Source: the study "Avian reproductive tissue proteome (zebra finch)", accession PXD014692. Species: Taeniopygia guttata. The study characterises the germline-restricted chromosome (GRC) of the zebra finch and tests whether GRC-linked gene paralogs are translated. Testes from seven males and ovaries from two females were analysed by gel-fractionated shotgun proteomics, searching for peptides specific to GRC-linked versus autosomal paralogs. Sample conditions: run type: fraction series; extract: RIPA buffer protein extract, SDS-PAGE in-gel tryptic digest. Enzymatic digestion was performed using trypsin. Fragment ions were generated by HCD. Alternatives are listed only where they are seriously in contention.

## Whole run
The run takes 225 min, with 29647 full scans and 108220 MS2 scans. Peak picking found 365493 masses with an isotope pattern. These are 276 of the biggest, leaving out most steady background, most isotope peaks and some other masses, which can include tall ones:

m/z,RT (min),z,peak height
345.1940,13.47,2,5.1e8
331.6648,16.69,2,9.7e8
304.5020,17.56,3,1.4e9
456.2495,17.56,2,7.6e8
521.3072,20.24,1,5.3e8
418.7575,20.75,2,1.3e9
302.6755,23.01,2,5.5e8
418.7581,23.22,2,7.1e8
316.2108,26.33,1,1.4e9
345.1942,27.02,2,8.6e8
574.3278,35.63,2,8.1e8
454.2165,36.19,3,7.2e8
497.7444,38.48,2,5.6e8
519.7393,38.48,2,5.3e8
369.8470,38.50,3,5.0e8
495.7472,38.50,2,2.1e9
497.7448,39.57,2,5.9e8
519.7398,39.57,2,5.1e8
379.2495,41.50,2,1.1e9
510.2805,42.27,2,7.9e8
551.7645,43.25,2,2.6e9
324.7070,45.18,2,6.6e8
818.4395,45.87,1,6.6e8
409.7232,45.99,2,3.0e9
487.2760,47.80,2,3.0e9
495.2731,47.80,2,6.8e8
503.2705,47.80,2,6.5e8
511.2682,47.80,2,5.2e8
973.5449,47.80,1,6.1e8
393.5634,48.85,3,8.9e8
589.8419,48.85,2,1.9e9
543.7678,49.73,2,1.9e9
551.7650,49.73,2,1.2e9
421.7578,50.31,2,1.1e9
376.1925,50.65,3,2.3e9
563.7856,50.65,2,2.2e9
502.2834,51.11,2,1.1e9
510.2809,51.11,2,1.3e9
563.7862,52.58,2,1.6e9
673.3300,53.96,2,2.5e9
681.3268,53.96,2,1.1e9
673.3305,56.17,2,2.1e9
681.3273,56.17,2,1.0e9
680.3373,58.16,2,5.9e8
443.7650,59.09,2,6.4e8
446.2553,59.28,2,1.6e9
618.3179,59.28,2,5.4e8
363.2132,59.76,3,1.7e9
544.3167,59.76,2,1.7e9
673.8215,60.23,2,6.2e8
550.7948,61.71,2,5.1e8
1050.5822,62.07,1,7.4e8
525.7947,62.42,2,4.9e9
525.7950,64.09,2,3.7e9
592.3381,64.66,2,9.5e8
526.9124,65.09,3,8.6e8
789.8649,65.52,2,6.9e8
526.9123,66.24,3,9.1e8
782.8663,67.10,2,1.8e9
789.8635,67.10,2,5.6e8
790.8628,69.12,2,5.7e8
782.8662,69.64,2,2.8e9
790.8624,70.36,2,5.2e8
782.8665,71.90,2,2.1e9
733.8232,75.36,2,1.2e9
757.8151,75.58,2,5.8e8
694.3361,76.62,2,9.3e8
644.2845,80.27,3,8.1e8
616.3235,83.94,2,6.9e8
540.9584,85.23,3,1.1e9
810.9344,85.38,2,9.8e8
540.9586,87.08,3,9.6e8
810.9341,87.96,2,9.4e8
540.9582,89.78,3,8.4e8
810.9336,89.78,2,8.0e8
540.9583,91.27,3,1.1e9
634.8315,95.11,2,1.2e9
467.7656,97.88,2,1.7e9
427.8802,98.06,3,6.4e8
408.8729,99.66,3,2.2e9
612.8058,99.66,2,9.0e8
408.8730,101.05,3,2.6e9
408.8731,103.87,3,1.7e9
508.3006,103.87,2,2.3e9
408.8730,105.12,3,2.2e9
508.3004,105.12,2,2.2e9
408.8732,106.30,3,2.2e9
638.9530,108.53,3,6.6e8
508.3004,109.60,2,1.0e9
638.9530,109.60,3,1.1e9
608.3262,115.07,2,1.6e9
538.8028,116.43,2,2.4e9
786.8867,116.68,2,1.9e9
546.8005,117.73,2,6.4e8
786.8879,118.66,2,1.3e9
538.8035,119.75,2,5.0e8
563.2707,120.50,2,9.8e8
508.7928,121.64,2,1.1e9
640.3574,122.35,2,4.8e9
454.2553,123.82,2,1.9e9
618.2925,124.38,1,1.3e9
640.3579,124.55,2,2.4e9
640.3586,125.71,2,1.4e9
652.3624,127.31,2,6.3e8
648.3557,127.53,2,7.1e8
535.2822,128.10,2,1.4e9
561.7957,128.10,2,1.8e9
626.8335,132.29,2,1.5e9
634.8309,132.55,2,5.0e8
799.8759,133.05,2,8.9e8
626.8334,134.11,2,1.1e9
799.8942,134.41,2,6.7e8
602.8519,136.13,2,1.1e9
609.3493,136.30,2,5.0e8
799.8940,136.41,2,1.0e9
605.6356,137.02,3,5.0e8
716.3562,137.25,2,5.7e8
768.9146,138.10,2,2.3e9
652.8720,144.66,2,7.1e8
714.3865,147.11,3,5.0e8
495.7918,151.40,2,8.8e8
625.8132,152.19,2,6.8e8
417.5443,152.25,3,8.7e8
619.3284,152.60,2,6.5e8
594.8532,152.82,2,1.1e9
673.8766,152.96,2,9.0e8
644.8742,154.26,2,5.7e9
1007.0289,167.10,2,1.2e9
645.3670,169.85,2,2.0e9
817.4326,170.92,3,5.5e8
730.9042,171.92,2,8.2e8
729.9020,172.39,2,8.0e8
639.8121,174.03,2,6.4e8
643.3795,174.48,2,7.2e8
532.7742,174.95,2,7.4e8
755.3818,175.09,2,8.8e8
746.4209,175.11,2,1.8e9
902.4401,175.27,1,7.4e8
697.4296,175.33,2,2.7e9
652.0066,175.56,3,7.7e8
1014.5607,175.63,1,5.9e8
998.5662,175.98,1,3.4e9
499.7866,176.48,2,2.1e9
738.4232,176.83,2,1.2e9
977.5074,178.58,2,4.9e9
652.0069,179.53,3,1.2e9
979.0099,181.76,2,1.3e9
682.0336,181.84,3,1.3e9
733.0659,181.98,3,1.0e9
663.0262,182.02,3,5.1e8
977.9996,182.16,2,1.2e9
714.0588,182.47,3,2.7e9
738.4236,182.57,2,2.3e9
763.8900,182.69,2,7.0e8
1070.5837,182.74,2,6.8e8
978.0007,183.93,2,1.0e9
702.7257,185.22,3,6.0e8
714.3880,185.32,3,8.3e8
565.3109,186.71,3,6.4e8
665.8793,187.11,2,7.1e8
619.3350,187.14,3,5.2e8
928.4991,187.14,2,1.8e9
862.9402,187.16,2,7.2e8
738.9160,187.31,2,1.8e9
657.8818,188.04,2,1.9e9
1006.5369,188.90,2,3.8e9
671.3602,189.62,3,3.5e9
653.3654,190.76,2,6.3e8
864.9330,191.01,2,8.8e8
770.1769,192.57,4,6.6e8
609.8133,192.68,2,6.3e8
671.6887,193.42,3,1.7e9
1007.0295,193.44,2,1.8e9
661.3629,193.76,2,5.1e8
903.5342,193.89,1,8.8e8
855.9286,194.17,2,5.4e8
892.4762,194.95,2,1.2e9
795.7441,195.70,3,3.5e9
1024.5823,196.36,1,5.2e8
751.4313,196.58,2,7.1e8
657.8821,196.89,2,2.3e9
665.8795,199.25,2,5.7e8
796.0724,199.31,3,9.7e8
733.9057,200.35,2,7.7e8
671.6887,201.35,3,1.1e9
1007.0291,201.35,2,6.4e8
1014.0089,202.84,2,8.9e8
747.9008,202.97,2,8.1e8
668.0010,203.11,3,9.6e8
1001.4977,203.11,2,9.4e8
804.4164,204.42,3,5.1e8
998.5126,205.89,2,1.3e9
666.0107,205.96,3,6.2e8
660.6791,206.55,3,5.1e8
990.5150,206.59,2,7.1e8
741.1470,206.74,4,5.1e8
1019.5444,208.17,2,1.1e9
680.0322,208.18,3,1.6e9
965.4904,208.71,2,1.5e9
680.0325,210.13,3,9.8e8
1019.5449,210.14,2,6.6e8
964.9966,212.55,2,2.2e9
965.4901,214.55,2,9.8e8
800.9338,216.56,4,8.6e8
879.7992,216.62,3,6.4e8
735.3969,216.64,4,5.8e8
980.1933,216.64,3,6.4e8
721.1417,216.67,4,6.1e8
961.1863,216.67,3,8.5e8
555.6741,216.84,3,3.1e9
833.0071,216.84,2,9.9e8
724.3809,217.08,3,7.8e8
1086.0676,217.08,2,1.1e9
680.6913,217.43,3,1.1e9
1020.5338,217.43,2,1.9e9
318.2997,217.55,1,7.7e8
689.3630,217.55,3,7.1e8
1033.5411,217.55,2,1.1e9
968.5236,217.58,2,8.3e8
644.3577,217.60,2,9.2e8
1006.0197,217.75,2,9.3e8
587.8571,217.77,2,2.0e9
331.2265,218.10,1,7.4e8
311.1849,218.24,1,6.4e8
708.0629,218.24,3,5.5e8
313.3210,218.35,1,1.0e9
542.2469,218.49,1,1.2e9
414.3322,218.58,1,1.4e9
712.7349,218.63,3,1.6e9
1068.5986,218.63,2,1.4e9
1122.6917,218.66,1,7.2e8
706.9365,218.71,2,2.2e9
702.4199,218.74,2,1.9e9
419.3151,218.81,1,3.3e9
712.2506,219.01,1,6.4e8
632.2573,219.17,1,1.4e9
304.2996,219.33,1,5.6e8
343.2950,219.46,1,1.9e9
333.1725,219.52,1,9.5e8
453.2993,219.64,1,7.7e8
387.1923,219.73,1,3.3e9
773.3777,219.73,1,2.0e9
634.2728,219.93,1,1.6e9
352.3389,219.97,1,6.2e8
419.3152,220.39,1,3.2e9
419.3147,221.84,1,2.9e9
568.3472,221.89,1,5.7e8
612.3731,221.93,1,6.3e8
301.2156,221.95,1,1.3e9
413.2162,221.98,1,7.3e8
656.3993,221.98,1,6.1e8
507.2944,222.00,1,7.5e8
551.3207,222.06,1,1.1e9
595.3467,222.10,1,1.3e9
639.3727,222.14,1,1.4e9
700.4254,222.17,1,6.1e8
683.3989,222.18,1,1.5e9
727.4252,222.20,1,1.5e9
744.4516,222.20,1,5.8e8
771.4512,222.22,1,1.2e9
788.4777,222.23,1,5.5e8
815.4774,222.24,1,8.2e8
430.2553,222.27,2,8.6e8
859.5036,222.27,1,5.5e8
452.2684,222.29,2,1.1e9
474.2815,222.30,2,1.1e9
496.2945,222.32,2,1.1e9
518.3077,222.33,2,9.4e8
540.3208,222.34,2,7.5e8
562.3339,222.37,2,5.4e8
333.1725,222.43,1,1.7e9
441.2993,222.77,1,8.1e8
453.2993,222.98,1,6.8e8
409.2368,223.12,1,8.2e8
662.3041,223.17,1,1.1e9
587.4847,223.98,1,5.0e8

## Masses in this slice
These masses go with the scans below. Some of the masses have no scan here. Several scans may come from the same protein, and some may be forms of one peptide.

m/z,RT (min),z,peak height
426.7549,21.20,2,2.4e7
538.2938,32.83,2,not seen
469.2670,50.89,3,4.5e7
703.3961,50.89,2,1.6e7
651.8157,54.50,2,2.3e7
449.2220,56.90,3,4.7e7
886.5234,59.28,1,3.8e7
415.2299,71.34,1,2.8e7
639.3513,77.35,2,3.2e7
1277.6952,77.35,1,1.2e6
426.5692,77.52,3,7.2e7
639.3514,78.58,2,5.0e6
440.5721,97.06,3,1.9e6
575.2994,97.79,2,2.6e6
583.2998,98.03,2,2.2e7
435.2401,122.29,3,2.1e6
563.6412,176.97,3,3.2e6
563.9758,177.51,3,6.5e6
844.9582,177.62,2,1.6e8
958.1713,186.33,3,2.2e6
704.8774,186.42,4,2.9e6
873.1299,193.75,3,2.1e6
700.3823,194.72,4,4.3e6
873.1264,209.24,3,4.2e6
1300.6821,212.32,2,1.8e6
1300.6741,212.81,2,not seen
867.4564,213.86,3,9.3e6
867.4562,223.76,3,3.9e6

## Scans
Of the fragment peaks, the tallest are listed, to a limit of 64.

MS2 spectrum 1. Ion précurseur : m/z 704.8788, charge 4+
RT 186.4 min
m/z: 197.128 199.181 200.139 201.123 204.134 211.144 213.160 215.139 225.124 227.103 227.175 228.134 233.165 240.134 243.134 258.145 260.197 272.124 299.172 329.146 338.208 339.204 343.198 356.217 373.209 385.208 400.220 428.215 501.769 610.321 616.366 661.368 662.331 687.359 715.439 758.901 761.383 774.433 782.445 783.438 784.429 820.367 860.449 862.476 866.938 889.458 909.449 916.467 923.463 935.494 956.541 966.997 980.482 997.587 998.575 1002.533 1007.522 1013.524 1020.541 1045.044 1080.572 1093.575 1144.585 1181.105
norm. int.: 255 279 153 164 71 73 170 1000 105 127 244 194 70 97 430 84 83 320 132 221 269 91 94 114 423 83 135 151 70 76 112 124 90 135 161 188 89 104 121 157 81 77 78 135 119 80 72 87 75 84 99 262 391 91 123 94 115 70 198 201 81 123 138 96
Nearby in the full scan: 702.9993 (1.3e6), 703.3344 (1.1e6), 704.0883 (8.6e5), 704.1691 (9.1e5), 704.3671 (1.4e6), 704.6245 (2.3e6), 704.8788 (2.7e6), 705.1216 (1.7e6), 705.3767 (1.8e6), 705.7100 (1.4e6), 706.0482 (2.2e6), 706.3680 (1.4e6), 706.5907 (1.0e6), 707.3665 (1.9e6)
Leading candidate: EILVGDVGVTVTDPFKHFVQM[+15.9949]LPEK selected as M+2
Posterior probability: 99%
Source protein: Destrin, actin depolymerizing factor (DSTN, B5G1W5)
Peak assignments: {"215.139": "a(2)", "225.124": "b(2)-H2O", "243.134": "b(2)", "258.145": "y(2)-H2O", "272.124": "int(VGD)", "329.146": "int(GDVG)", "338.208": "b(3)-H2O", "356.217": "b(3)", "373.209": "y(3)", "385.208": "int(LVGD)", "758.901": "y(12)++", "761.383": "y(6)", "860.449": "y(7)", "866.938": "y(14)++", "916.467": "y(15)++", "966.997": "y(16)++", "1007.522": "y(8)", "1045.044": "y(18)++", "1144.585": "y(9)"}

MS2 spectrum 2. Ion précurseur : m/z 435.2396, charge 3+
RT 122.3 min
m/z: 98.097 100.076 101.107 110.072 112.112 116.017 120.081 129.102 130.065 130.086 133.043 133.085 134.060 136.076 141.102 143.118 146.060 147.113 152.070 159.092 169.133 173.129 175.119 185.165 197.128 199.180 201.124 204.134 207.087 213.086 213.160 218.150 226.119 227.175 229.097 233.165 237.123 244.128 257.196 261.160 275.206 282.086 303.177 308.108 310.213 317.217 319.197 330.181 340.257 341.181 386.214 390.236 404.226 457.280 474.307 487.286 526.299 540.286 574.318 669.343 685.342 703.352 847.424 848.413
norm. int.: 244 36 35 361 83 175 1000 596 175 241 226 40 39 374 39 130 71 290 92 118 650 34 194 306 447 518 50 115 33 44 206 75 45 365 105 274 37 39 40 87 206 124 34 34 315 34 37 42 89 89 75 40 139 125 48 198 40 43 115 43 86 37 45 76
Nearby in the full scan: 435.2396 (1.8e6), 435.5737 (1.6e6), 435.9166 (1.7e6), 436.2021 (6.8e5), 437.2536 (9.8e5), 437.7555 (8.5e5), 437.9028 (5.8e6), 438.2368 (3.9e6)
Leading candidate: [+26.0157]-AVIFC[+57.0215]LSPDKK
Posterior probability: 85%
Source protein: Destrin, actin depolymerizing factor (DSTN, B5G1W5)
Peak assignments: {"101.107": "imm. K", "120.081": "imm. F", "129.102": "y(1)-H2O", "130.086": "y(1)-NH3", "133.043": "imm. C(cam)", "147.113": "y(1)", "169.133": "a(2)", "197.128": "b(2)", "257.196": "y(2)-H2O", "275.206": "y(2)", "310.213": "b(3)", "341.181": "int(PDK)", "390.236": "y(3)", "457.280": "b(4)", "487.286": "y(4)", "574.318": "y(5)", "847.424": "y(7)"}

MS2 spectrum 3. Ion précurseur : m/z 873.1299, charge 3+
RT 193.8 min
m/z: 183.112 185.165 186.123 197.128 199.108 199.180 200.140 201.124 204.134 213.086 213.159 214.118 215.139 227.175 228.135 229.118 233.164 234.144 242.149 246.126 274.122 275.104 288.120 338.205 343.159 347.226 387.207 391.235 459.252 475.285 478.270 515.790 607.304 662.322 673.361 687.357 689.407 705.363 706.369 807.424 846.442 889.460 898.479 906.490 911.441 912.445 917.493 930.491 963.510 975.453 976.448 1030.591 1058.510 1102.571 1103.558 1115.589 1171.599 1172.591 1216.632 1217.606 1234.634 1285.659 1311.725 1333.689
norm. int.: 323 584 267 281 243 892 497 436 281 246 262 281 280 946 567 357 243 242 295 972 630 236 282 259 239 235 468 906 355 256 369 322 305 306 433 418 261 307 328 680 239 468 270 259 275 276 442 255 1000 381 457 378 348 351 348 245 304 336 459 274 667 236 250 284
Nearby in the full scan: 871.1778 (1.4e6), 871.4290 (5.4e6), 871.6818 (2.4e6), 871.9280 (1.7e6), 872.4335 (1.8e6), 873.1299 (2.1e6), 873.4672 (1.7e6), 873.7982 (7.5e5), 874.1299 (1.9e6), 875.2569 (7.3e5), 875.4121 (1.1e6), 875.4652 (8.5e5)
Leading candidate: C[+57.0215]IIVEEGKEILVGDVGVTVTDPFK
Posterior probability: 99%
Source protein: Destrin, actin depolymerizing factor (DSTN, B5G1W5)
Peak assignments: {"246.126": "a(2)", "274.122": "b(2)", "387.207": "b(3)", "391.235": "y(3)", "607.304": "y(5)", "706.369": "y(6)", "807.424": "y(7)", "889.460": "y(8)-NH3", "906.490": "y(8)", "912.445": "b(8)-NH3", "963.510": "y(9)", "1058.510": "b(9)", "1171.599": "b(10)", "1216.632": "y(12)-H2O", "1217.606": "y(12)-NH3", "1234.634": "y(12)", "1333.689": "y(13)"}

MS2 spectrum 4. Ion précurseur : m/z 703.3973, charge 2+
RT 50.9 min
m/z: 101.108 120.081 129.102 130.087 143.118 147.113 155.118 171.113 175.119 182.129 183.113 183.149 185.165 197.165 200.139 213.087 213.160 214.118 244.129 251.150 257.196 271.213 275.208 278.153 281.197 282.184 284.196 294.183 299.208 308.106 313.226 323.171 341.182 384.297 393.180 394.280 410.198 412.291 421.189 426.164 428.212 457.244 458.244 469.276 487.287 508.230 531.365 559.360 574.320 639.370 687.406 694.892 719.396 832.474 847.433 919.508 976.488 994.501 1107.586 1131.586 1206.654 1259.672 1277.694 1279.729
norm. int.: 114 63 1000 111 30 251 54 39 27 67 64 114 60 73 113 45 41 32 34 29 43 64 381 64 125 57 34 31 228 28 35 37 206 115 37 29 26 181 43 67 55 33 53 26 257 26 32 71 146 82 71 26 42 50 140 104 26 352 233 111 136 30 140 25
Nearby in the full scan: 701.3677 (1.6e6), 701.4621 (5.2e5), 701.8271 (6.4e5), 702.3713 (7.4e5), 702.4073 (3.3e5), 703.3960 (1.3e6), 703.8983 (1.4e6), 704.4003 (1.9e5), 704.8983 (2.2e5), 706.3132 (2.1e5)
Against scan 2, the neutral mass is about 102.08 Da heavier. The peaks in common include that scan's y(1), y(2), y(4), y(5) and y(7). Moved by the same mass: that scan's b(2) to 299.208 (b(3) here), b(3) to 412.291 (b(4) here), b(4) to 559.360 (b(5) here).
Leading candidate: KAVIFC[+57.0215]LSPDKK
Posterior probability: 99%
Source protein: Destrin, actin depolymerizing factor (DSTN, B5G1W5)
Peak assignments: {"101.108": "a(1)", "120.081": "imm. F", "129.102": "y(1)-H2O", "130.087": "y(1)-NH3", "143.118": "int(AV-CO)", "147.113": "y(1)", "171.113": "int(AV)", "182.129": "b(2)-H2O", "183.113": "b(2)-NH3", "185.165": "int(VI-CO)", "200.139": "b(2)", "213.087": "int(PD)", "213.160": "int(VI)", "244.129": "int(DK)", "257.196": "y(2)-H2O", "271.213": "a(3)", "275.208": "y(2)", "281.197": "b(3)-H2O", "282.184": "b(3)-NH3", "284.196": "int(AVI)", "299.208": "b(3)", "308.106": "int(FC[+57.0215])", "341.182": "int(PDK)", "384.297": "a(4)", "394.280": "b(4)-H2O", "412.291": "b(4)", "421.189": "int(IFC[+57.0215])", "428.212": "int(SPDK)", "469.276": "y(4)-H2O", "487.287": "y(4)", "531.365": "a(5)", "559.360": "b(5)", "574.320": "y(5)", "687.406": "y(6)", "719.396": "b(6)", "832.474": "b(7)", "847.433": "y(7)", "919.508": "b(8)", "976.488": "y(8)-H2O", "994.501": "y(8)", "1107.586": "y(9)", "1131.586": "b(10)", "1206.654": "y(10)", "1259.672": "b(11)", "1277.694": "y(11)"}

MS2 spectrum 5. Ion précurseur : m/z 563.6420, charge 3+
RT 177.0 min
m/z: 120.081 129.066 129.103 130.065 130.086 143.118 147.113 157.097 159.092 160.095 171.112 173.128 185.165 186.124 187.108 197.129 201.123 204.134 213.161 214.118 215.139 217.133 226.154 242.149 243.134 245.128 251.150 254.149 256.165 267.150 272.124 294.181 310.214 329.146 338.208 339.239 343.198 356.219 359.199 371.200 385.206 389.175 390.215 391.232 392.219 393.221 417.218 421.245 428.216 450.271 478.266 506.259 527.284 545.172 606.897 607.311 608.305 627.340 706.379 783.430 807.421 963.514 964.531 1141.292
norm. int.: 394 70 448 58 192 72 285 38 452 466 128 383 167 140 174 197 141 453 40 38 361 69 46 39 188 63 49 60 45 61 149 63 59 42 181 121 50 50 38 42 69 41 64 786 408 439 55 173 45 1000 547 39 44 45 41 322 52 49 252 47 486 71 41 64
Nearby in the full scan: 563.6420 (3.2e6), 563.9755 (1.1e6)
Compared with scan 3, this peptide measures about 928.46 Da lighter. The peaks in common include scan 3's y(3), y(5), y(6), y(7) and y(9). Moved by the same mass: that scan's b(10) to 243.134 (b(2) here).
Leading candidate: EILVGDVGVTVTDPFK
Posterior probability: 99%
Source protein: Destrin, actin depolymerizing factor (DSTN, B5G1W5)
Peak assignments: {"120.081": "imm. F", "129.103": "y(1)-H2O", "130.086": "y(1)-NH3", "147.113": "y(1)", "215.139": "a(2)", "243.134": "b(2)", "256.165": "int(VGV)", "272.124": "int(VGD)", "294.181": "y(2)", "329.146": "int(GDVG)", "338.208": "b(3)-H2O", "356.219": "b(3)", "385.206": "int(LVGD)", "391.232": "y(3)", "506.259": "y(4)", "607.311": "y(5)", "627.340": "b(6)", "706.379": "y(6)", "783.430": "b(8)", "807.421": "y(7)", "963.514": "y(9)"}

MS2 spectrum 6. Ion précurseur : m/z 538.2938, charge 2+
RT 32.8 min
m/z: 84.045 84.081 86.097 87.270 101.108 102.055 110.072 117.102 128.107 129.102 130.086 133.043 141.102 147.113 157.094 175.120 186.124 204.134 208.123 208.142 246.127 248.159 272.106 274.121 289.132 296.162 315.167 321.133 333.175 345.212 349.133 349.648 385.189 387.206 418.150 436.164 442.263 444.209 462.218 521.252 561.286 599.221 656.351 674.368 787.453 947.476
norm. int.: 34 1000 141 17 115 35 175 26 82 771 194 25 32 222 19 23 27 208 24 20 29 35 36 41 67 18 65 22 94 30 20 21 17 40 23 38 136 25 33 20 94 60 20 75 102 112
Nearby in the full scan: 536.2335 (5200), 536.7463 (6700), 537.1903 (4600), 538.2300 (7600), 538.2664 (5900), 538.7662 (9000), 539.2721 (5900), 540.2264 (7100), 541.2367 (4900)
Leading candidate: KC[+57.0215]IIVEEGK
Posterior probability: 99%
Source protein: Destrin, actin depolymerizing factor (DSTN, B5G1W5)
Peak assignments: {"84.045": "imm. E-H2O", "84.081": "imm. K-NH3", "86.097": "imm. L/I", "101.108": "a(1)", "102.055": "imm. E", "129.102": "y(1)-H2O", "130.086": "y(1)-NH3", "133.043": "imm. C(cam)", "147.113": "y(1)", "186.124": "y(2)-H2O", "204.134": "y(2)", "272.106": "b(2)-NH3", "289.132": "b(2)", "315.167": "y(3)-H2O", "333.175": "y(3)", "385.189": "b(3)-NH3", "387.206": "int(C[+57.0215]II)", "444.209": "y(4)-H2O", "462.218": "y(4)", "561.286": "y(5)", "674.368": "y(6)", "787.453": "y(7)", "947.476": "y(8)"}

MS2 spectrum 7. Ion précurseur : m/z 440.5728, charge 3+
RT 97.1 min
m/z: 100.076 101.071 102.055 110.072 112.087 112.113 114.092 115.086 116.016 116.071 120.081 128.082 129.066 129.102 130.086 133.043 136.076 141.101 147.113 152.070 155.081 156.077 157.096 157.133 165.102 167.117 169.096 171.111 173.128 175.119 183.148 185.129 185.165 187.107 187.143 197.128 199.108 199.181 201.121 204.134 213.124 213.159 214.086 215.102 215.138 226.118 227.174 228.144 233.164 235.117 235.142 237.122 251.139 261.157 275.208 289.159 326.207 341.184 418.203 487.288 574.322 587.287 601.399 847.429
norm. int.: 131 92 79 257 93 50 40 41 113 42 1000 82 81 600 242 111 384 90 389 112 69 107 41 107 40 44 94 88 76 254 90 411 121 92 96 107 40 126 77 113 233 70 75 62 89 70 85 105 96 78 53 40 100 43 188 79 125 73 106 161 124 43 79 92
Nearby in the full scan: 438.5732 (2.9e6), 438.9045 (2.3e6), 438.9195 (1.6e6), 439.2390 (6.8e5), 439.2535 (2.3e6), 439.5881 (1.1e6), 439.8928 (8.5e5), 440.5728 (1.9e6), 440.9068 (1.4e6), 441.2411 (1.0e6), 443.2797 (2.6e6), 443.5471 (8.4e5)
Compared with scan 2, the neutral mass is about 16.00 Da heavier. The peaks in common include that scan's y(1), y(2), y(4), y(5) and y(7). Shifted by that mass: that scan's b(2) to 213.124, b(3) to 326.207.
Leading candidate: [+42.0106]-AVIFC[+57.0215]LSPDKK
Posterior probability: 85%
Source protein: Destrin, actin depolymerizing factor (DSTN, B5G1W5)
Peak assignments: {"120.081": "imm. F", "129.102": "y(1)-H2O", "130.086": "y(1)-NH3", "133.043": "imm. C(cam)", "147.113": "y(1)", "185.129": "a(2)", "187.107": "y(3)-NH3++", "213.124": "b(2)", "235.142": "y(4)-H2O++", "275.208": "y(2)", "326.207": "b(3)", "341.184": "int(PDK)", "487.288": "y(4)", "574.322": "y(5)", "847.429": "y(7)"}

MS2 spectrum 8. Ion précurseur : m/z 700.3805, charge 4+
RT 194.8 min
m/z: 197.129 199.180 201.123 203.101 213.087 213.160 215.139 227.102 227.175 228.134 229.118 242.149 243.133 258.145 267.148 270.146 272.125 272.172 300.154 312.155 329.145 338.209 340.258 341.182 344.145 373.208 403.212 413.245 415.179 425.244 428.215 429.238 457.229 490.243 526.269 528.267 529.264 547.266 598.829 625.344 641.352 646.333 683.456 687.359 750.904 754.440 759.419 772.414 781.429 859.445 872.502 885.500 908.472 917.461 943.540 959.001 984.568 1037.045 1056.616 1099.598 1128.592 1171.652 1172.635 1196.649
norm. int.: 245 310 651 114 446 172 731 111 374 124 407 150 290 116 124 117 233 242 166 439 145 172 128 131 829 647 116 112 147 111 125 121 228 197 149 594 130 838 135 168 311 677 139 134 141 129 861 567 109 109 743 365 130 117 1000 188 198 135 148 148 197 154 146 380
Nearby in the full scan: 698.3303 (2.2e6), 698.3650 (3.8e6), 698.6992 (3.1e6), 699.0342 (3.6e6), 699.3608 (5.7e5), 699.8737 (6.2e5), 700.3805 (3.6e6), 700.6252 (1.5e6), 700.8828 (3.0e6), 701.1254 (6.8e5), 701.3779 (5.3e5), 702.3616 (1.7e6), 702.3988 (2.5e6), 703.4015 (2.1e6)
Leading candidate: EILVGDVGVTVTDPFKHFVQMLPEK
Posterior probability: 90%
Source protein: Destrin, actin depolymerizing factor (DSTN, B5G1W5)
Peak assignments: {"215.139": "a(2)", "243.133": "b(2)", "258.145": "y(2)-H2O", "338.209": "b(3)-H2O", "373.208": "y(3)", "750.904": "y(12)++", "908.472": "y(15)++", "959.001": "y(16)++", "1037.045": "y(18)++", "1128.592": "y(9)"}

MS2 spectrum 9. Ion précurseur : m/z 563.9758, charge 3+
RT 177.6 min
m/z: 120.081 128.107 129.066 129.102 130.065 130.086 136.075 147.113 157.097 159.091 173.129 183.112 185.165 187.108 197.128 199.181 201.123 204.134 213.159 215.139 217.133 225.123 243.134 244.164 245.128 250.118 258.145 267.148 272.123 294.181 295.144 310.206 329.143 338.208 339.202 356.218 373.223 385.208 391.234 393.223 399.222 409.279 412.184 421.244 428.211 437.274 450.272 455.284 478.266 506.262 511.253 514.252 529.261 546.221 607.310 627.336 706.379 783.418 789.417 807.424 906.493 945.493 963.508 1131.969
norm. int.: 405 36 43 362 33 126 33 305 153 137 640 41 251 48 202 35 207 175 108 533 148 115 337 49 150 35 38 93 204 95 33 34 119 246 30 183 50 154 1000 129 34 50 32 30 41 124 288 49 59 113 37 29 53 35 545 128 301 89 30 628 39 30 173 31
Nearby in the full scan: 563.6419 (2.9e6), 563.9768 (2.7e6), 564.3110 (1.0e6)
Leading candidate: EILVGDVGVTVTDPFK selected as M+1
Posterior probability: 99%
Source protein: Destrin, actin depolymerizing factor (DSTN, B5G1W5)
Peak assignments: {"120.081": "imm. F", "129.102": "y(1)-H2O", "130.086": "y(1)-NH3", "147.113": "y(1)", "157.097": "int(VG)", "173.129": "int(VT-CO)", "183.112": "int(VT-H2O)", "185.165": "int(LV-CO)", "201.123": "int(VT)", "213.159": "int(LV)", "215.139": "a(2)", "217.133": "int(PF-CO)", "225.123": "b(2)-H2O", "243.134": "b(2)", "245.128": "int(PF)", "258.145": "int(GVT)", "272.123": "int(VGD)", "294.181": "y(2)", "329.143": "int(GDVG)", "338.208": "b(3)-H2O", "356.218": "b(3)", "373.223": "y(3)-H2O", "385.208": "int(LVGD)", "391.234": "y(3)", "437.274": "b(4)-H2O", "455.284": "b(4)", "506.262": "y(4)", "607.310": "y(5)", "627.336": "b(6)", "706.379": "y(6)", "783.418": "b(8)", "789.417": "y(7)-H2O", "807.424": "y(7)", "906.493": "y(8)", "945.493": "y(9)-H2O", "963.508": "y(9)"}

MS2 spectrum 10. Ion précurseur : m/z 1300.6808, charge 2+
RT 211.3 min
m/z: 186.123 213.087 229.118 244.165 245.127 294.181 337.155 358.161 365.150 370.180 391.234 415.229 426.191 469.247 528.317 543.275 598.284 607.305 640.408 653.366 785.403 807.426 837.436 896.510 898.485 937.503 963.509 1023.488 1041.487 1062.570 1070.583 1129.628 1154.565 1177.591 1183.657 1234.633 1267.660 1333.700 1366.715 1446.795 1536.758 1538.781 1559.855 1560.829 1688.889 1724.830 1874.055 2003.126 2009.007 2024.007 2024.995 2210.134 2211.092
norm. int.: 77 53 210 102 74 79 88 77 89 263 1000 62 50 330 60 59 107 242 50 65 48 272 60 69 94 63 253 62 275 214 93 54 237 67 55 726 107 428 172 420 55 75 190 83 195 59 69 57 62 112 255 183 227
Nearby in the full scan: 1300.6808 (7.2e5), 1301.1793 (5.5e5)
Relative to scan 3, the neutral mass is about 17.02 Da lighter. Recurring here: that scan's y(3), y(5), y(7), y(9), y(12) and y(13). Shifted by that mass: scan 3's b(3) to 370.180, b(9) to 1041.487, b(10) to 1154.565.
Leading candidate: C[+39.9949]IIVEEGKEILVGDVGVTVTDPFK
Posterior probability: 70%
Source protein: Destrin, actin depolymerizing factor (DSTN, B5G1W5), if the peptide is right
Peak assignments: {"186.123": "int(GK)", "213.087": "int(DP)", "229.118": "int(VE)", "245.127": "int(PF)", "294.181": "y(2)", "358.161": "int(VEE)", "370.180": "b(3)", "391.234": "y(3)", "469.247": "b(4)", "598.284": "b(5)", "607.305": "y(5)", "807.426": "y(7)", "937.503": "y(18)++", "963.509": "y(9)", "1023.488": "b(9)-H2O", "1041.487": "b(9)", "1062.570": "y(10)", "1154.565": "b(10)", "1177.591": "y(11)", "1234.633": "y(12)", "1267.660": "b(11)", "1333.700": "y(13)", "1366.715": "b(12)", "1446.795": "y(14)", "1538.781": "b(14)", "1559.855": "y(15)", "1688.889": "y(16)", "1874.055": "y(18)", "2210.134": "b(21)"}

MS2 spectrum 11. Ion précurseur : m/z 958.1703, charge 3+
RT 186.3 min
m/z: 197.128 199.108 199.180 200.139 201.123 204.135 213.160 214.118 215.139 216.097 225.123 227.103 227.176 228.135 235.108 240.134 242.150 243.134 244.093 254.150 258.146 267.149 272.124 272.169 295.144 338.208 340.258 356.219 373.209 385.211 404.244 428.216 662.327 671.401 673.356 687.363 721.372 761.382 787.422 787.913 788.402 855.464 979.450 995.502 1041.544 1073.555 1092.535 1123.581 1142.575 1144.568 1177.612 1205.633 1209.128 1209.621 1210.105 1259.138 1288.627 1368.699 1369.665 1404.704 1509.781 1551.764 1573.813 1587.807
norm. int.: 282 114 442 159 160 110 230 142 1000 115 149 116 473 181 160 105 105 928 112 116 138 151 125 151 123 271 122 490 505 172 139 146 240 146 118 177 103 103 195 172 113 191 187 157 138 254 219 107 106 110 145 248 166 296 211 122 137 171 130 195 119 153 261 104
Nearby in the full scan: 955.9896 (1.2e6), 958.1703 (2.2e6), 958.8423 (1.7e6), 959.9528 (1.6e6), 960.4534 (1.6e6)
Leading candidate: EILVGDVGVTVTDPFK[+58.0055]HFVQM[+15.9949]LPEK
Posterior probability: 35%
Source protein: Destrin, actin depolymerizing factor (DSTN, B5G1W5), if the peptide is right
Peak assignments: {"215.139": "a(2)", "225.123": "b(2)-H2O", "243.134": "b(2)", "258.146": "y(2)-H2O", "272.124": "int(VGD)", "338.208": "b(3)-H2O", "356.219": "b(3)", "373.209": "y(3)", "385.211": "int(LVGD)", "761.382": "y(6)", "787.913": "y(12)++", "1123.581": "y(19)++", "1144.568": "y(9)", "1177.612": "y(21)-CH4SO++", "1209.621": "y(21)++", "1259.138": "y(22)++"}

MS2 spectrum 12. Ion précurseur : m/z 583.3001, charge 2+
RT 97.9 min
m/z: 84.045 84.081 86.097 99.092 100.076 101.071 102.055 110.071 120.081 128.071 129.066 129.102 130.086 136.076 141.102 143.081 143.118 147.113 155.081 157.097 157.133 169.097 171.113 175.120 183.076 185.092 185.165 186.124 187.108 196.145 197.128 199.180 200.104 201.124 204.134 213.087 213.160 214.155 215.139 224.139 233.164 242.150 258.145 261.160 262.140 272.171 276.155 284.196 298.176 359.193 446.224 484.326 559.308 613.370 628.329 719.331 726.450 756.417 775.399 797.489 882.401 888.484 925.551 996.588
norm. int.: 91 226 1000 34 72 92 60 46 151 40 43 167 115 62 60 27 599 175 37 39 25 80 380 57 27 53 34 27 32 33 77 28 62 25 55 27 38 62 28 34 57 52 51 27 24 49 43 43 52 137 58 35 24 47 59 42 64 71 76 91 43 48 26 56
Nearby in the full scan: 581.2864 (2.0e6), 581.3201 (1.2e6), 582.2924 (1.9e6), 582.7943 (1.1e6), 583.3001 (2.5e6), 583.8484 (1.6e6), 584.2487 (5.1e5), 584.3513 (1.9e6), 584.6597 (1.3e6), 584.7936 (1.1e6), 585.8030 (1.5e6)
Leading candidate: no peptide assigned

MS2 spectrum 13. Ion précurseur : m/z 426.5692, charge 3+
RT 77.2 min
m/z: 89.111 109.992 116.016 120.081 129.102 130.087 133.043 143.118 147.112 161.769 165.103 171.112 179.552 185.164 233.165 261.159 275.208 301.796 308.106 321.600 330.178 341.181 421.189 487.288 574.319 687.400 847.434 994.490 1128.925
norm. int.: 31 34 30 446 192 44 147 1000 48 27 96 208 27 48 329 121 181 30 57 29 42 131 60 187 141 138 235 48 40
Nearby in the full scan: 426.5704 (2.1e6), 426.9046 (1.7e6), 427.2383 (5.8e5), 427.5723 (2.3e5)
Compared with scan 2, the neutral mass is about 26.01 Da lighter. Shared peaks include that scan's y(1), y(2), y(4), y(5) and y(7). Moved by the same mass: scan 2's b(2) to 171.112.
Leading candidate: AVIFC[+57.0215]LSPDKK
Posterior probability: 99%
Source protein: Destrin, actin depolymerizing factor (DSTN, B5G1W5)
Peak assignments: {"120.081": "imm. F", "129.102": "y(1)-H2O", "130.087": "y(1)-NH3", "133.043": "imm. C(cam)", "143.118": "a(2)", "147.112": "y(1)", "171.112": "b(2)", "233.165": "int(IF-CO)", "261.159": "int(IF)", "275.208": "y(2)", "308.106": "int(FC[+57.0215])", "341.181": "int(PDK)", "421.189": "int(IFC[+57.0215])", "487.288": "y(4)", "574.319": "y(5)", "687.400": "y(6)", "847.434": "y(7)", "994.490": "y(8)"}

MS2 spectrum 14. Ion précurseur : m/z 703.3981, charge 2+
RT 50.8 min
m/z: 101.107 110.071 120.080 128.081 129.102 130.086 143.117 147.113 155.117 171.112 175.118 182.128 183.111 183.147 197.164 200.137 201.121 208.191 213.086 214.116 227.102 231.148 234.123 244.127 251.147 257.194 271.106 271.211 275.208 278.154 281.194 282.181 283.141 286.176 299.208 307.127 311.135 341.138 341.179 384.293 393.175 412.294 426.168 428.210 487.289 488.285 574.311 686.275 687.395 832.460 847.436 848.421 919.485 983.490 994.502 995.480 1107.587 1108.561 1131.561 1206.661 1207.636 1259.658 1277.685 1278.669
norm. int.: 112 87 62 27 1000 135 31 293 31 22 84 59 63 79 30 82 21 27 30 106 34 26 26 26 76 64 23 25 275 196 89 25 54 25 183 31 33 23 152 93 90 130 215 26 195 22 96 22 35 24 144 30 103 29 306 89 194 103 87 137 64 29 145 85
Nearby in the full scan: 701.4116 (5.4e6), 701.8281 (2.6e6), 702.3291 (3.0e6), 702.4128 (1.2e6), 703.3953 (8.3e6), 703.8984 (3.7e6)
Same precursor as scan 4 and at about the same time. The peaks in common include scan 4's y(4), y(5), y(6), y(7), y(8), y(9), y(10) and y(11).
Leading candidate: KAVIFC[+57.0215]LSPDKK
Posterior probability: 99%
Source protein: Destrin, actin depolymerizing factor (DSTN, B5G1W5)
Peak assignments: {"101.107": "a(1)", "120.080": "imm. F", "129.102": "y(1)-H2O", "130.086": "y(1)-NH3", "143.117": "int(AV-CO)", "147.113": "y(1)", "171.112": "int(AV)", "182.128": "b(2)-H2O", "183.111": "b(2)-NH3", "200.137": "b(2)", "201.121": "int(LS)", "213.086": "int(PD)", "244.127": "int(DK)", "271.211": "a(3)", "275.208": "y(2)", "281.194": "b(3)-H2O", "282.181": "b(3)-NH3", "299.208": "b(3)", "341.179": "int(PDK)", "412.294": "b(4)", "428.210": "int(SPDK)", "487.289": "y(4)", "574.311": "y(5)", "687.395": "y(6)", "832.460": "b(7)", "847.436": "y(7)", "994.502": "y(8)", "1107.587": "y(9)", "1206.661": "y(10)", "1259.658": "b(11)", "1277.685": "y(11)"}

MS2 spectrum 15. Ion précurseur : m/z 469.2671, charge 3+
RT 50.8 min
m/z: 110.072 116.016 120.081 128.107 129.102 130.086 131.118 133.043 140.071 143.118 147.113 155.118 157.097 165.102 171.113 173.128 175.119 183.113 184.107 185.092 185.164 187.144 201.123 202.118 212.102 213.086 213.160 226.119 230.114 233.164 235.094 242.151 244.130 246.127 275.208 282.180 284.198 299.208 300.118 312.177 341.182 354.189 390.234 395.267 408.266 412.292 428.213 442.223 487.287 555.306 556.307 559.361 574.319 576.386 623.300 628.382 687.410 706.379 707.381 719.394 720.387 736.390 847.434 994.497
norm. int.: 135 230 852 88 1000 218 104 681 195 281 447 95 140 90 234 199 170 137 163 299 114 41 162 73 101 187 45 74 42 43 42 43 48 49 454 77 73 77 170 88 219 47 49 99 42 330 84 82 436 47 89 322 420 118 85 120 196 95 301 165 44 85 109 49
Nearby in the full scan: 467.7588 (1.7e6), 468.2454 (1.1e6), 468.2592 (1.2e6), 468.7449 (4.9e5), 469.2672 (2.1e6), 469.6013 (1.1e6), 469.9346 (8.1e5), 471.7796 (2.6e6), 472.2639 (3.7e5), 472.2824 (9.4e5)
The same neutral mass as scan 4, in a different charge state and at about the same time. Recurring here: scan 4's b(6), y(1), y(2), y(4), y(5), y(6), y(7) and y(8).
Leading candidate: KAVIFC[+57.0215]LSPDKK
Posterior probability: 99%
Source protein: Destrin, actin depolymerizing factor (DSTN, B5G1W5)
Peak assignments: {"120.081": "imm. F", "129.102": "y(1)-H2O", "130.086": "y(1)-NH3", "133.043": "imm. C(cam)", "147.113": "y(1)", "183.113": "b(2)-NH3", "275.208": "y(2)", "282.180": "b(3)-NH3", "284.198": "int(AVI)", "299.208": "b(3)", "300.118": "int(SPD)", "341.182": "int(PDK)", "390.234": "y(3)", "395.267": "b(4)-NH3", "412.292": "b(4)", "428.213": "int(SPDK)", "487.287": "y(4)", "556.307": "y(5)-H2O", "559.361": "b(5)", "574.319": "y(5)", "687.410": "y(6)", "719.394": "b(6)", "847.434": "y(7)", "994.497": "y(8)"}

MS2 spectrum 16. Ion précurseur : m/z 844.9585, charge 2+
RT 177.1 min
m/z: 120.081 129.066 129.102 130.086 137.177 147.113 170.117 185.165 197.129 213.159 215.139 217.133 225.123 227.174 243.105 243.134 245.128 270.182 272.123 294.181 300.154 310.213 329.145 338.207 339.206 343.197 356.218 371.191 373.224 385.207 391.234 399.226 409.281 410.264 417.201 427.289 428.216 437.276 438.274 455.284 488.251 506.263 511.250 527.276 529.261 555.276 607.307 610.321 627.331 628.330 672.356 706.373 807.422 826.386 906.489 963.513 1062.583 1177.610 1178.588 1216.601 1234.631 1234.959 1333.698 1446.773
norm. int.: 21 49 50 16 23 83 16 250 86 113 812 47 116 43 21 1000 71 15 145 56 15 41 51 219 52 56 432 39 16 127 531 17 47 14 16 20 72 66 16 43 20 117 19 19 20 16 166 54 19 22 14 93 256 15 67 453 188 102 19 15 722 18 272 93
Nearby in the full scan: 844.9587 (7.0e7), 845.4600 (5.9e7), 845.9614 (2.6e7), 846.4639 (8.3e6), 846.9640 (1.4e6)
The same neutral mass as scan 5, in a different charge state and at about the same time. The peaks in common include that scan's y(1), y(2), y(3), y(4), y(5), y(6), y(7) and y(9).
Leading candidate: EILVGDVGVTVTDPFK
Posterior probability: 99%
Source protein: Destrin, actin depolymerizing factor (DSTN, B5G1W5)
Peak assignments: {"120.081": "imm. F", "129.102": "y(1)-H2O", "130.086": "y(1)-NH3", "147.113": "y(1)", "185.165": "int(LV-CO)", "213.159": "int(LV)", "215.139": "a(2)", "217.133": "int(PF-CO)", "225.123": "b(2)-H2O", "227.174": "int(IL)", "243.134": "b(2)", "245.128": "int(PF)", "270.182": "int(LVG)", "272.123": "int(VGD)", "294.181": "y(2)", "329.145": "int(GDVG)", "338.207": "b(3)-H2O", "356.218": "b(3)", "371.191": "int(VGDV)", "373.224": "y(3)-H2O", "385.207": "int(LVGD)", "391.234": "y(3)", "417.201": "int(TVTD)", "427.289": "a(4)", "437.276": "b(4)-H2O", "455.284": "b(4)", "488.251": "y(4)-H2O", "506.263": "y(4)", "607.307": "y(5)", "627.331": "b(6)", "706.373": "y(6)", "807.422": "y(7)", "906.489": "y(8)", "963.513": "y(9)", "1062.583": "y(10)", "1177.610": "y(11)", "1234.631": "y(12)", "1333.698": "y(13)", "1446.773": "y(14)"}

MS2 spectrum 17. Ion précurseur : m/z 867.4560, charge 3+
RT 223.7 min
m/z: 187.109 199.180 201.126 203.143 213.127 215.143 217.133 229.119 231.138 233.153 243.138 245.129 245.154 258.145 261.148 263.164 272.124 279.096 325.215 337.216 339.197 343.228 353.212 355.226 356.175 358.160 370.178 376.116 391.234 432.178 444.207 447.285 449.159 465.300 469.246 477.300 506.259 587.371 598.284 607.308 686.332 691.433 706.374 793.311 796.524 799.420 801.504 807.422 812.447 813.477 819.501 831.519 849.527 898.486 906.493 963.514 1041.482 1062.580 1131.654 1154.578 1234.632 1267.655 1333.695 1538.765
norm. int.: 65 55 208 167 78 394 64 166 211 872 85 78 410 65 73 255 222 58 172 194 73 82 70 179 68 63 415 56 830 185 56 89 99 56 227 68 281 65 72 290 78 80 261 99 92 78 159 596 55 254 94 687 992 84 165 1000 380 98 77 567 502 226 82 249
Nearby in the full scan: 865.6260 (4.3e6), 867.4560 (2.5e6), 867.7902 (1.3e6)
Compared with scan 3, the neutral mass is about 17.02 Da lighter. The peaks in common include that scan's y(3), y(5), y(6), y(7), y(8), y(9), y(12) and y(13). Moved by the same mass: scan 3's b(3) to 370.178, b(9) to 1041.482, b(10) to 1154.578.
Leading candidate: C[+39.9949]IIVEEGKEILVGDVGVTVTDPFK
Posterior probability: 70%
Source protein: Destrin, actin depolymerizing factor (DSTN, B5G1W5), if the peptide is right
Peak assignments: {"217.133": "int(PF-CO)", "229.119": "int(VE)", "245.129": "int(PF)", "258.145": "int(KE)", "272.124": "int(VGD)", "358.160": "int(VEE)", "370.178": "b(3)", "391.234": "y(3)", "444.207": "int(EEGK)", "469.246": "b(4)", "506.259": "y(4)", "598.284": "b(5)", "607.308": "y(5)", "706.374": "y(6)", "807.422": "y(7)", "906.493": "y(8)", "963.514": "y(9)", "1041.482": "b(9)", "1062.580": "y(10)", "1154.578": "b(10)", "1234.632": "y(12)", "1267.655": "b(11)", "1333.695": "y(13)", "1538.765": "b(14)"}

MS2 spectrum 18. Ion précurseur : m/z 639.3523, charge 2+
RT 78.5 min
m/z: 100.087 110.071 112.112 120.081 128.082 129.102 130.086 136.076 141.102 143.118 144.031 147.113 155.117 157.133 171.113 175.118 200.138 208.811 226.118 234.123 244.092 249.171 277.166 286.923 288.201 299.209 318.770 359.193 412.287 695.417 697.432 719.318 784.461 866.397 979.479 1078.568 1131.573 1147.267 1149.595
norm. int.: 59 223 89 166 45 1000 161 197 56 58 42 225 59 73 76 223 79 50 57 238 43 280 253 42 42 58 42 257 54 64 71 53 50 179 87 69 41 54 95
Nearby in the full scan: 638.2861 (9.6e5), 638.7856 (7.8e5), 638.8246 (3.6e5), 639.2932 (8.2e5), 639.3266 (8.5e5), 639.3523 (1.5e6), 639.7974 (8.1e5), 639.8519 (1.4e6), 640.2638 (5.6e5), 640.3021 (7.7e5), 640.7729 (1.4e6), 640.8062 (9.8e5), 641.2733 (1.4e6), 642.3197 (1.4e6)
Relative to scan 15, the neutral mass is about 128.09 Da lighter. Recurring here: that scan's b(3), b(4) and y(1). Moved by the same mass: that scan's y(4) to 359.193 (y(3) here), y(8) to 866.397 (y(7) here).
Leading candidate: KAVIFC[+57.0215]LSPDK
Posterior probability: 99%
Source protein: Destrin, actin depolymerizing factor (DSTN, B5G1W5)
Peak assignments: {"120.081": "imm. F", "129.102": "y(1)-H2O", "130.086": "y(1)-NH3", "147.113": "y(1)", "200.138": "b(2)", "299.209": "b(3)", "359.193": "y(3)", "412.287": "b(4)", "866.397": "y(7)", "979.479": "y(8)", "1078.568": "y(9)", "1131.573": "b(10)", "1149.595": "y(10)"}

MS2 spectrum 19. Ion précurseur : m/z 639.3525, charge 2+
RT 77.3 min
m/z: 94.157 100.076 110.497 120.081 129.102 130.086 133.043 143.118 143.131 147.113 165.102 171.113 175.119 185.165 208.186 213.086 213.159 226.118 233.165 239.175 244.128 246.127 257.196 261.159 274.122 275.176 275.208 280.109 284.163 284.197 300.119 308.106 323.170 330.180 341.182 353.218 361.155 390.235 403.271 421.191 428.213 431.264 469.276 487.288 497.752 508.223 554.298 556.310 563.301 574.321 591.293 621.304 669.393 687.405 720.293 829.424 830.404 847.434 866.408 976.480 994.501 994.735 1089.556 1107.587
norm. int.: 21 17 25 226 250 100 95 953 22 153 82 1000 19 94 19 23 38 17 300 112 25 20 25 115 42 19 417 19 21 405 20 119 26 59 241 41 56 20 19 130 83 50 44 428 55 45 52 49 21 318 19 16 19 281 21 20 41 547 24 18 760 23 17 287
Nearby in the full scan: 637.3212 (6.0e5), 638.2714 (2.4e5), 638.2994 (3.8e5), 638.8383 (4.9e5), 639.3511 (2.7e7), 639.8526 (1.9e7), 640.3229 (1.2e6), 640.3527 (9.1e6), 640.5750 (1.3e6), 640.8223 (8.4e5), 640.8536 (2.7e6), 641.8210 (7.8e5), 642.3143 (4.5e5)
Same neutral mass as scan 13, at another charge and at about the same time. Recurring here: that scan's b(2), y(1), y(2), y(4), y(5), y(6), y(7) and y(8).
Leading candidate: AVIFC[+57.0215]LSPDKK
Posterior probability: 99%
Source protein: Destrin, actin depolymerizing factor (DSTN, B5G1W5)
Peak assignments: {"120.081": "imm. F", "129.102": "y(1)-H2O", "130.086": "y(1)-NH3", "133.043": "imm. C(cam)", "143.118": "a(2)", "147.113": "y(1)", "171.113": "b(2)", "185.165": "int(VI-CO)", "213.086": "int(PD)", "213.159": "int(VI)", "233.165": "int(IF-CO)", "244.128": "int(DK)", "246.127": "int(C[+57.0215]L-CO)", "257.196": "y(2)-H2O", "261.159": "int(IF)", "274.122": "int(C[+57.0215]L)", "275.208": "y(2)", "280.109": "int(FC[+57.0215]-CO)", "284.197": "b(3)", "300.119": "int(SPD)", "308.106": "int(FC[+57.0215])", "341.182": "int(PDK)", "361.155": "int(C[+57.0215]LS)", "390.235": "y(3)", "403.271": "a(4)", "421.191": "int(IFC[+57.0215])", "428.213": "int(SPDK)", "431.264": "b(4)", "469.276": "y(4)-H2O", "487.288": "y(4)", "497.752": "y(8)++", "508.223": "int(FC[+57.0215]LS)", "554.298": "y(9)++", "556.310": "y(5)-H2O", "563.301": "a(5)", "574.321": "y(5)", "591.293": "b(5)", "669.393": "y(6)-H2O", "687.405": "y(6)", "829.424": "y(7)-H2O", "830.404": "y(7)-NH3", "847.434": "y(7)", "994.501": "y(8)", "1107.587": "y(9)"}

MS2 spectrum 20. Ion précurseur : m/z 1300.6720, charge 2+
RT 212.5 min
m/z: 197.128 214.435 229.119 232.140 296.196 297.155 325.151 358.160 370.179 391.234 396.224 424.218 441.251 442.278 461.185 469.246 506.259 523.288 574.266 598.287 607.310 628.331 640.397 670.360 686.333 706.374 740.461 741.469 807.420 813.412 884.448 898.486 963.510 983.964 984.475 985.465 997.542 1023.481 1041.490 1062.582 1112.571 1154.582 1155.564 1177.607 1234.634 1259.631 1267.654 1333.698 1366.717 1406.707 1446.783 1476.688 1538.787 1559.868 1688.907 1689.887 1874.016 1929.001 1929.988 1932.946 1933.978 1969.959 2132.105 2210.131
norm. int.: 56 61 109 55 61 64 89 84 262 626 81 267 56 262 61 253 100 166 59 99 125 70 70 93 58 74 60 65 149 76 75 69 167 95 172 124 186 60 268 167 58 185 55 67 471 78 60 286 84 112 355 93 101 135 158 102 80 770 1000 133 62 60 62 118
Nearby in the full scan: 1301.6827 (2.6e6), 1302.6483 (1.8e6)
Against scan 3, this peptide measures about 17.04 Da lighter. Shared peaks include scan 3's y(3), y(5), y(6), y(7), y(9), y(12) and y(13). Shifted by that mass: scan 3's b(3) to 370.179, b(9) to 1041.490, b(10) to 1154.582.
Leading candidate: C[+39.9949]IIVEEGKEILVGDVGVTVTDPFK
Posterior probability: 70%
Source protein: Destrin, actin depolymerizing factor (DSTN, B5G1W5), if the peptide is right
Peak assignments: {"229.119": "int(VE)", "358.160": "int(VEE)", "370.179": "b(3)", "391.234": "y(3)", "441.251": "a(4)", "469.246": "b(4)", "506.259": "y(4)", "598.287": "b(5)", "607.310": "y(5)", "706.374": "y(6)", "807.420": "y(7)", "963.510": "y(9)", "997.542": "b(19)++", "1023.481": "b(9)-H2O", "1041.490": "b(9)", "1062.582": "y(10)", "1154.582": "b(10)", "1177.607": "y(11)", "1234.634": "y(12)", "1267.654": "b(11)", "1333.698": "y(13)", "1366.717": "b(12)", "1406.707": "b(13)-NH3", "1446.783": "y(14)", "1538.787": "b(14)", "1559.868": "y(15)", "1688.907": "y(16)", "1874.016": "y(18)", "2132.105": "y(20)", "2210.131": "b(21)"}

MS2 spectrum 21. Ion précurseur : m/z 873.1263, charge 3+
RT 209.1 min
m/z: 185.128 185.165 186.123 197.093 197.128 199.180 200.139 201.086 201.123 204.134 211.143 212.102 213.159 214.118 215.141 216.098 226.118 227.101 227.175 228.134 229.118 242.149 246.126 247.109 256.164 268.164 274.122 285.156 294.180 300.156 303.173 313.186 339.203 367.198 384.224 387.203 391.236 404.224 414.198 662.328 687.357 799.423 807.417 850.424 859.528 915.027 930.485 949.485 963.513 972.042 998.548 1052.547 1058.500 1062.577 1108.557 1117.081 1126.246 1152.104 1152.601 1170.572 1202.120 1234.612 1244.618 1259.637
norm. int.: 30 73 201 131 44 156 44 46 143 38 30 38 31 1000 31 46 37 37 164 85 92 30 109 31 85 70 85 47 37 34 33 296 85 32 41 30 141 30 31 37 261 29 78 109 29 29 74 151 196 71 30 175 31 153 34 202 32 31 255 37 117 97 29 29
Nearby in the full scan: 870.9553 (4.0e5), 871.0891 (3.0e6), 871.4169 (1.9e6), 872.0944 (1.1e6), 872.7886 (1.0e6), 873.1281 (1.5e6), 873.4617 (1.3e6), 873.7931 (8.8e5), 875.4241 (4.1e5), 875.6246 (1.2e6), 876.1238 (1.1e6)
The same precursor as scan 3, but 15 min later. The peaks in common include that scan's b(2), b(3), b(9), y(3), y(7), y(9) and y(12).
Leading candidate: C[+57.0215]IIVEEGKEILVGDVGVTVTDPFK
Posterior probability: 90%
Source protein: Destrin, actin depolymerizing factor (DSTN, B5G1W5)
Peak assignments: {"246.126": "a(2)", "274.122": "b(2)", "294.180": "y(2)", "387.203": "b(3)", "391.236": "y(3)", "807.417": "y(7)", "963.513": "y(9)", "1058.500": "b(9)", "1062.577": "y(10)", "1234.612": "y(12)"}

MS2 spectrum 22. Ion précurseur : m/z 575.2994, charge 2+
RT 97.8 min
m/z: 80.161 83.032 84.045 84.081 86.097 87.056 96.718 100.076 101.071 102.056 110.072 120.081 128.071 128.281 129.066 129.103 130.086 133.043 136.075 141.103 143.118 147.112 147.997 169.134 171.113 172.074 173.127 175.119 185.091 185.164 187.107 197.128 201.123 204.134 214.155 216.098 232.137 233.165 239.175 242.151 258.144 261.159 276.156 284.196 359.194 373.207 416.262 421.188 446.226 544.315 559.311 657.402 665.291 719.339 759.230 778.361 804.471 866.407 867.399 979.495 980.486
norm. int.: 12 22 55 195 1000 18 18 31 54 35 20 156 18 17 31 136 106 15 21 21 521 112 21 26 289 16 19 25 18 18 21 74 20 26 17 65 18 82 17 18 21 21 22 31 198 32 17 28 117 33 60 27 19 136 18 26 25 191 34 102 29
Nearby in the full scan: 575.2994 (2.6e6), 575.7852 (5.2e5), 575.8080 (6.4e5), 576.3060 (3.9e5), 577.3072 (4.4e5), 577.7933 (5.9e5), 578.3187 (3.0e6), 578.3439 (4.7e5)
Compared with scan 13, the neutral mass is about 128.10 Da lighter. Shared peaks include that scan's b(2) and y(1). Moved by the same mass: scan 13's y(4) to 359.194 (y(3) here), y(5) to 446.226 (y(4) here), y(6) to 559.311 (y(5) here), y(7) to 719.339 (y(6) here), y(8) to 866.407 (y(7) here).
Leading candidate: AVIFC[+57.0215]LSPDK
Posterior probability: 99%
Source protein: Destrin, actin depolymerizing factor (DSTN, B5G1W5)
Peak assignments: {"84.081": "imm. K-NH3", "86.097": "imm. L/I", "120.081": "imm. F", "129.103": "y(1)-H2O", "130.086": "y(1)-NH3", "133.043": "imm. C(cam)", "143.118": "a(2)", "147.112": "y(1)", "171.113": "b(2)", "173.127": "int(LS-CO)", "185.091": "int(SP)", "201.123": "int(LS)", "233.165": "int(IF-CO)", "261.159": "int(IF)", "284.196": "b(3)", "359.194": "y(3)", "421.188": "int(IFC[+57.0215])", "446.226": "y(4)", "559.311": "y(5)", "719.339": "y(6)", "866.407": "y(7)", "979.495": "y(8)"}

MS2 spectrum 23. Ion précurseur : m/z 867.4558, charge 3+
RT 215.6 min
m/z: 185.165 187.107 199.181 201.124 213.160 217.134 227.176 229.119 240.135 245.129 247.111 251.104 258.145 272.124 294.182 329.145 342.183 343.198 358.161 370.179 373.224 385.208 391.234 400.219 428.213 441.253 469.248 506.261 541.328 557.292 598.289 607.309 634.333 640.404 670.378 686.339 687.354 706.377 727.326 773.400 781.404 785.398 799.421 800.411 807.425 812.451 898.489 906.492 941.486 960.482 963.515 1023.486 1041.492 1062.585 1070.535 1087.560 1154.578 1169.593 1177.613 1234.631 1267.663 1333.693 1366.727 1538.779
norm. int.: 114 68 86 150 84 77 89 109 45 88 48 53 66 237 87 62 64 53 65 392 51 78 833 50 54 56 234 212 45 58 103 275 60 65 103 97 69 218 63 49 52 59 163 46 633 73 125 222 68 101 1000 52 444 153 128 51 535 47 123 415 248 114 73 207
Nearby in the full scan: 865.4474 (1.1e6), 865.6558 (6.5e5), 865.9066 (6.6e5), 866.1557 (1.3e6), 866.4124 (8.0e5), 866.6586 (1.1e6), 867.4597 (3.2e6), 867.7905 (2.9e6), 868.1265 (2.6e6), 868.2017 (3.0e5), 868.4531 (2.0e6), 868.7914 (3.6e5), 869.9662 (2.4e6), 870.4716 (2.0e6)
Against scan 21, the neutral mass is about 17.01 Da lighter. Shared peaks include that scan's y(2), y(3), y(7), y(9), y(10) and y(12). Shifted by that mass: scan 21's b(9) to 1041.492.
Leading candidate: C[+39.9949]IIVEEGKEILVGDVGVTVTDPFK
Posterior probability: 70%
Source protein: Destrin, actin depolymerizing factor (DSTN, B5G1W5), if the peptide is right
Peak assignments: {"185.165": "int(IV-CO)", "199.181": "int(II-CO)", "201.124": "int(VT)", "213.160": "int(IV)", "217.134": "int(PF-CO)", "227.176": "int(II)", "229.119": "int(VE)", "240.135": "int(KE-H2O)", "245.129": "int(PF)", "258.145": "int(KE)", "272.124": "int(VGD)", "294.182": "y(2)", "329.145": "int(GDVG)", "342.183": "a(3)", "358.161": "int(VEE)", "370.179": "b(3)", "373.224": "y(3)-H2O", "385.208": "int(LVGD)", "391.234": "y(3)", "441.253": "a(4)", "469.248": "b(4)", "506.261": "y(4)", "598.289": "b(5)", "607.309": "y(5)", "634.333": "b(11)++", "706.377": "y(6)", "727.326": "b(6)", "807.425": "y(7)", "906.492": "y(8)", "963.515": "y(9)", "1023.486": "b(9)-H2O", "1041.492": "b(9)", "1062.585": "y(10)", "1154.578": "b(10)", "1177.613": "y(11)", "1234.631": "y(12)", "1267.663": "b(11)", "1333.693": "y(13)", "1366.727": "b(12)", "1538.779": "b(14)"}

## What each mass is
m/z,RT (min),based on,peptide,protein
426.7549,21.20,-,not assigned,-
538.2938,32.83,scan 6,KC[+57.0215]IIVEEGK,DSTN
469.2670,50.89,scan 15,KAVIFC[+57.0215]LSPDKK,DSTN
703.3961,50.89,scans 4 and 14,KAVIFC[+57.0215]LSPDKK,DSTN
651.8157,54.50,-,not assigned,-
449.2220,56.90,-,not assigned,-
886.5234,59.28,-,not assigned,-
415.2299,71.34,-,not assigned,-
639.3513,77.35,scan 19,AVIFC[+57.0215]LSPDKK,DSTN
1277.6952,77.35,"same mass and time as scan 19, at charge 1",AVIFC[+57.0215]LSPDKK,DSTN
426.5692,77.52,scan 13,AVIFC[+57.0215]LSPDKK,DSTN
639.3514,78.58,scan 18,KAVIFC[+57.0215]LSPDK,DSTN
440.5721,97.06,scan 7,[+42.0106]-AVIFC[+57.0215]LSPDKK,DSTN
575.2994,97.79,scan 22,AVIFC[+57.0215]LSPDK,DSTN
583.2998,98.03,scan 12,not assigned,-
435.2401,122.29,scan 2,[+26.0157]-AVIFC[+57.0215]LSPDKK,DSTN
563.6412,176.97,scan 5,EILVGDVGVTVTDPFK,DSTN
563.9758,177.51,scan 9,EILVGDVGVTVTDPFK selected as M+1,DSTN
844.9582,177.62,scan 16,EILVGDVGVTVTDPFK,DSTN
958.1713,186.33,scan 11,EILVGDVGVTVTDPFK[+58.0055]HFVQM[+15.9949]LPEK (only a guess),"DSTN, if the peptide is right"
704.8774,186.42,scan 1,EILVGDVGVTVTDPFKHFVQM[+15.9949]LPEK selected as M+2,DSTN
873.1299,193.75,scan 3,C[+57.0215]IIVEEGKEILVGDVGVTVTDPFK,DSTN
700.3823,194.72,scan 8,EILVGDVGVTVTDPFKHFVQMLPEK,DSTN
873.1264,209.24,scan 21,C[+57.0215]IIVEEGKEILVGDVGVTVTDPFK,DSTN
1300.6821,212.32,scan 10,C[+39.9949]IIVEEGKEILVGDVGVTVTDPFK (uncertain),"DSTN, if the peptide is right"
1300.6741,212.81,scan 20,C[+39.9949]IIVEEGKEILVGDVGVTVTDPFK (uncertain),"DSTN, if the peptide is right"
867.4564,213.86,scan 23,C[+39.9949]IIVEEGKEILVGDVGVTVTDPFK (uncertain),"DSTN, if the peptide is right"
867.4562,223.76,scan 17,C[+39.9949]IIVEEGKEILVGDVGVTVTDPFK (uncertain),"DSTN, if the peptide is right"

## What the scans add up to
- Scans 1, 2, 3, 4, 5, 6, 7, 8, 9, 13, 14, 15, 16, 18, 19, 21 and 22: 8 peptides of Destrin, actin depolymerizing factor (DSTN, B5G1W5). These scans cover residues 34-78 of its 165 residues. Scans 10, 11, 17, 20 and 23 may belong here too.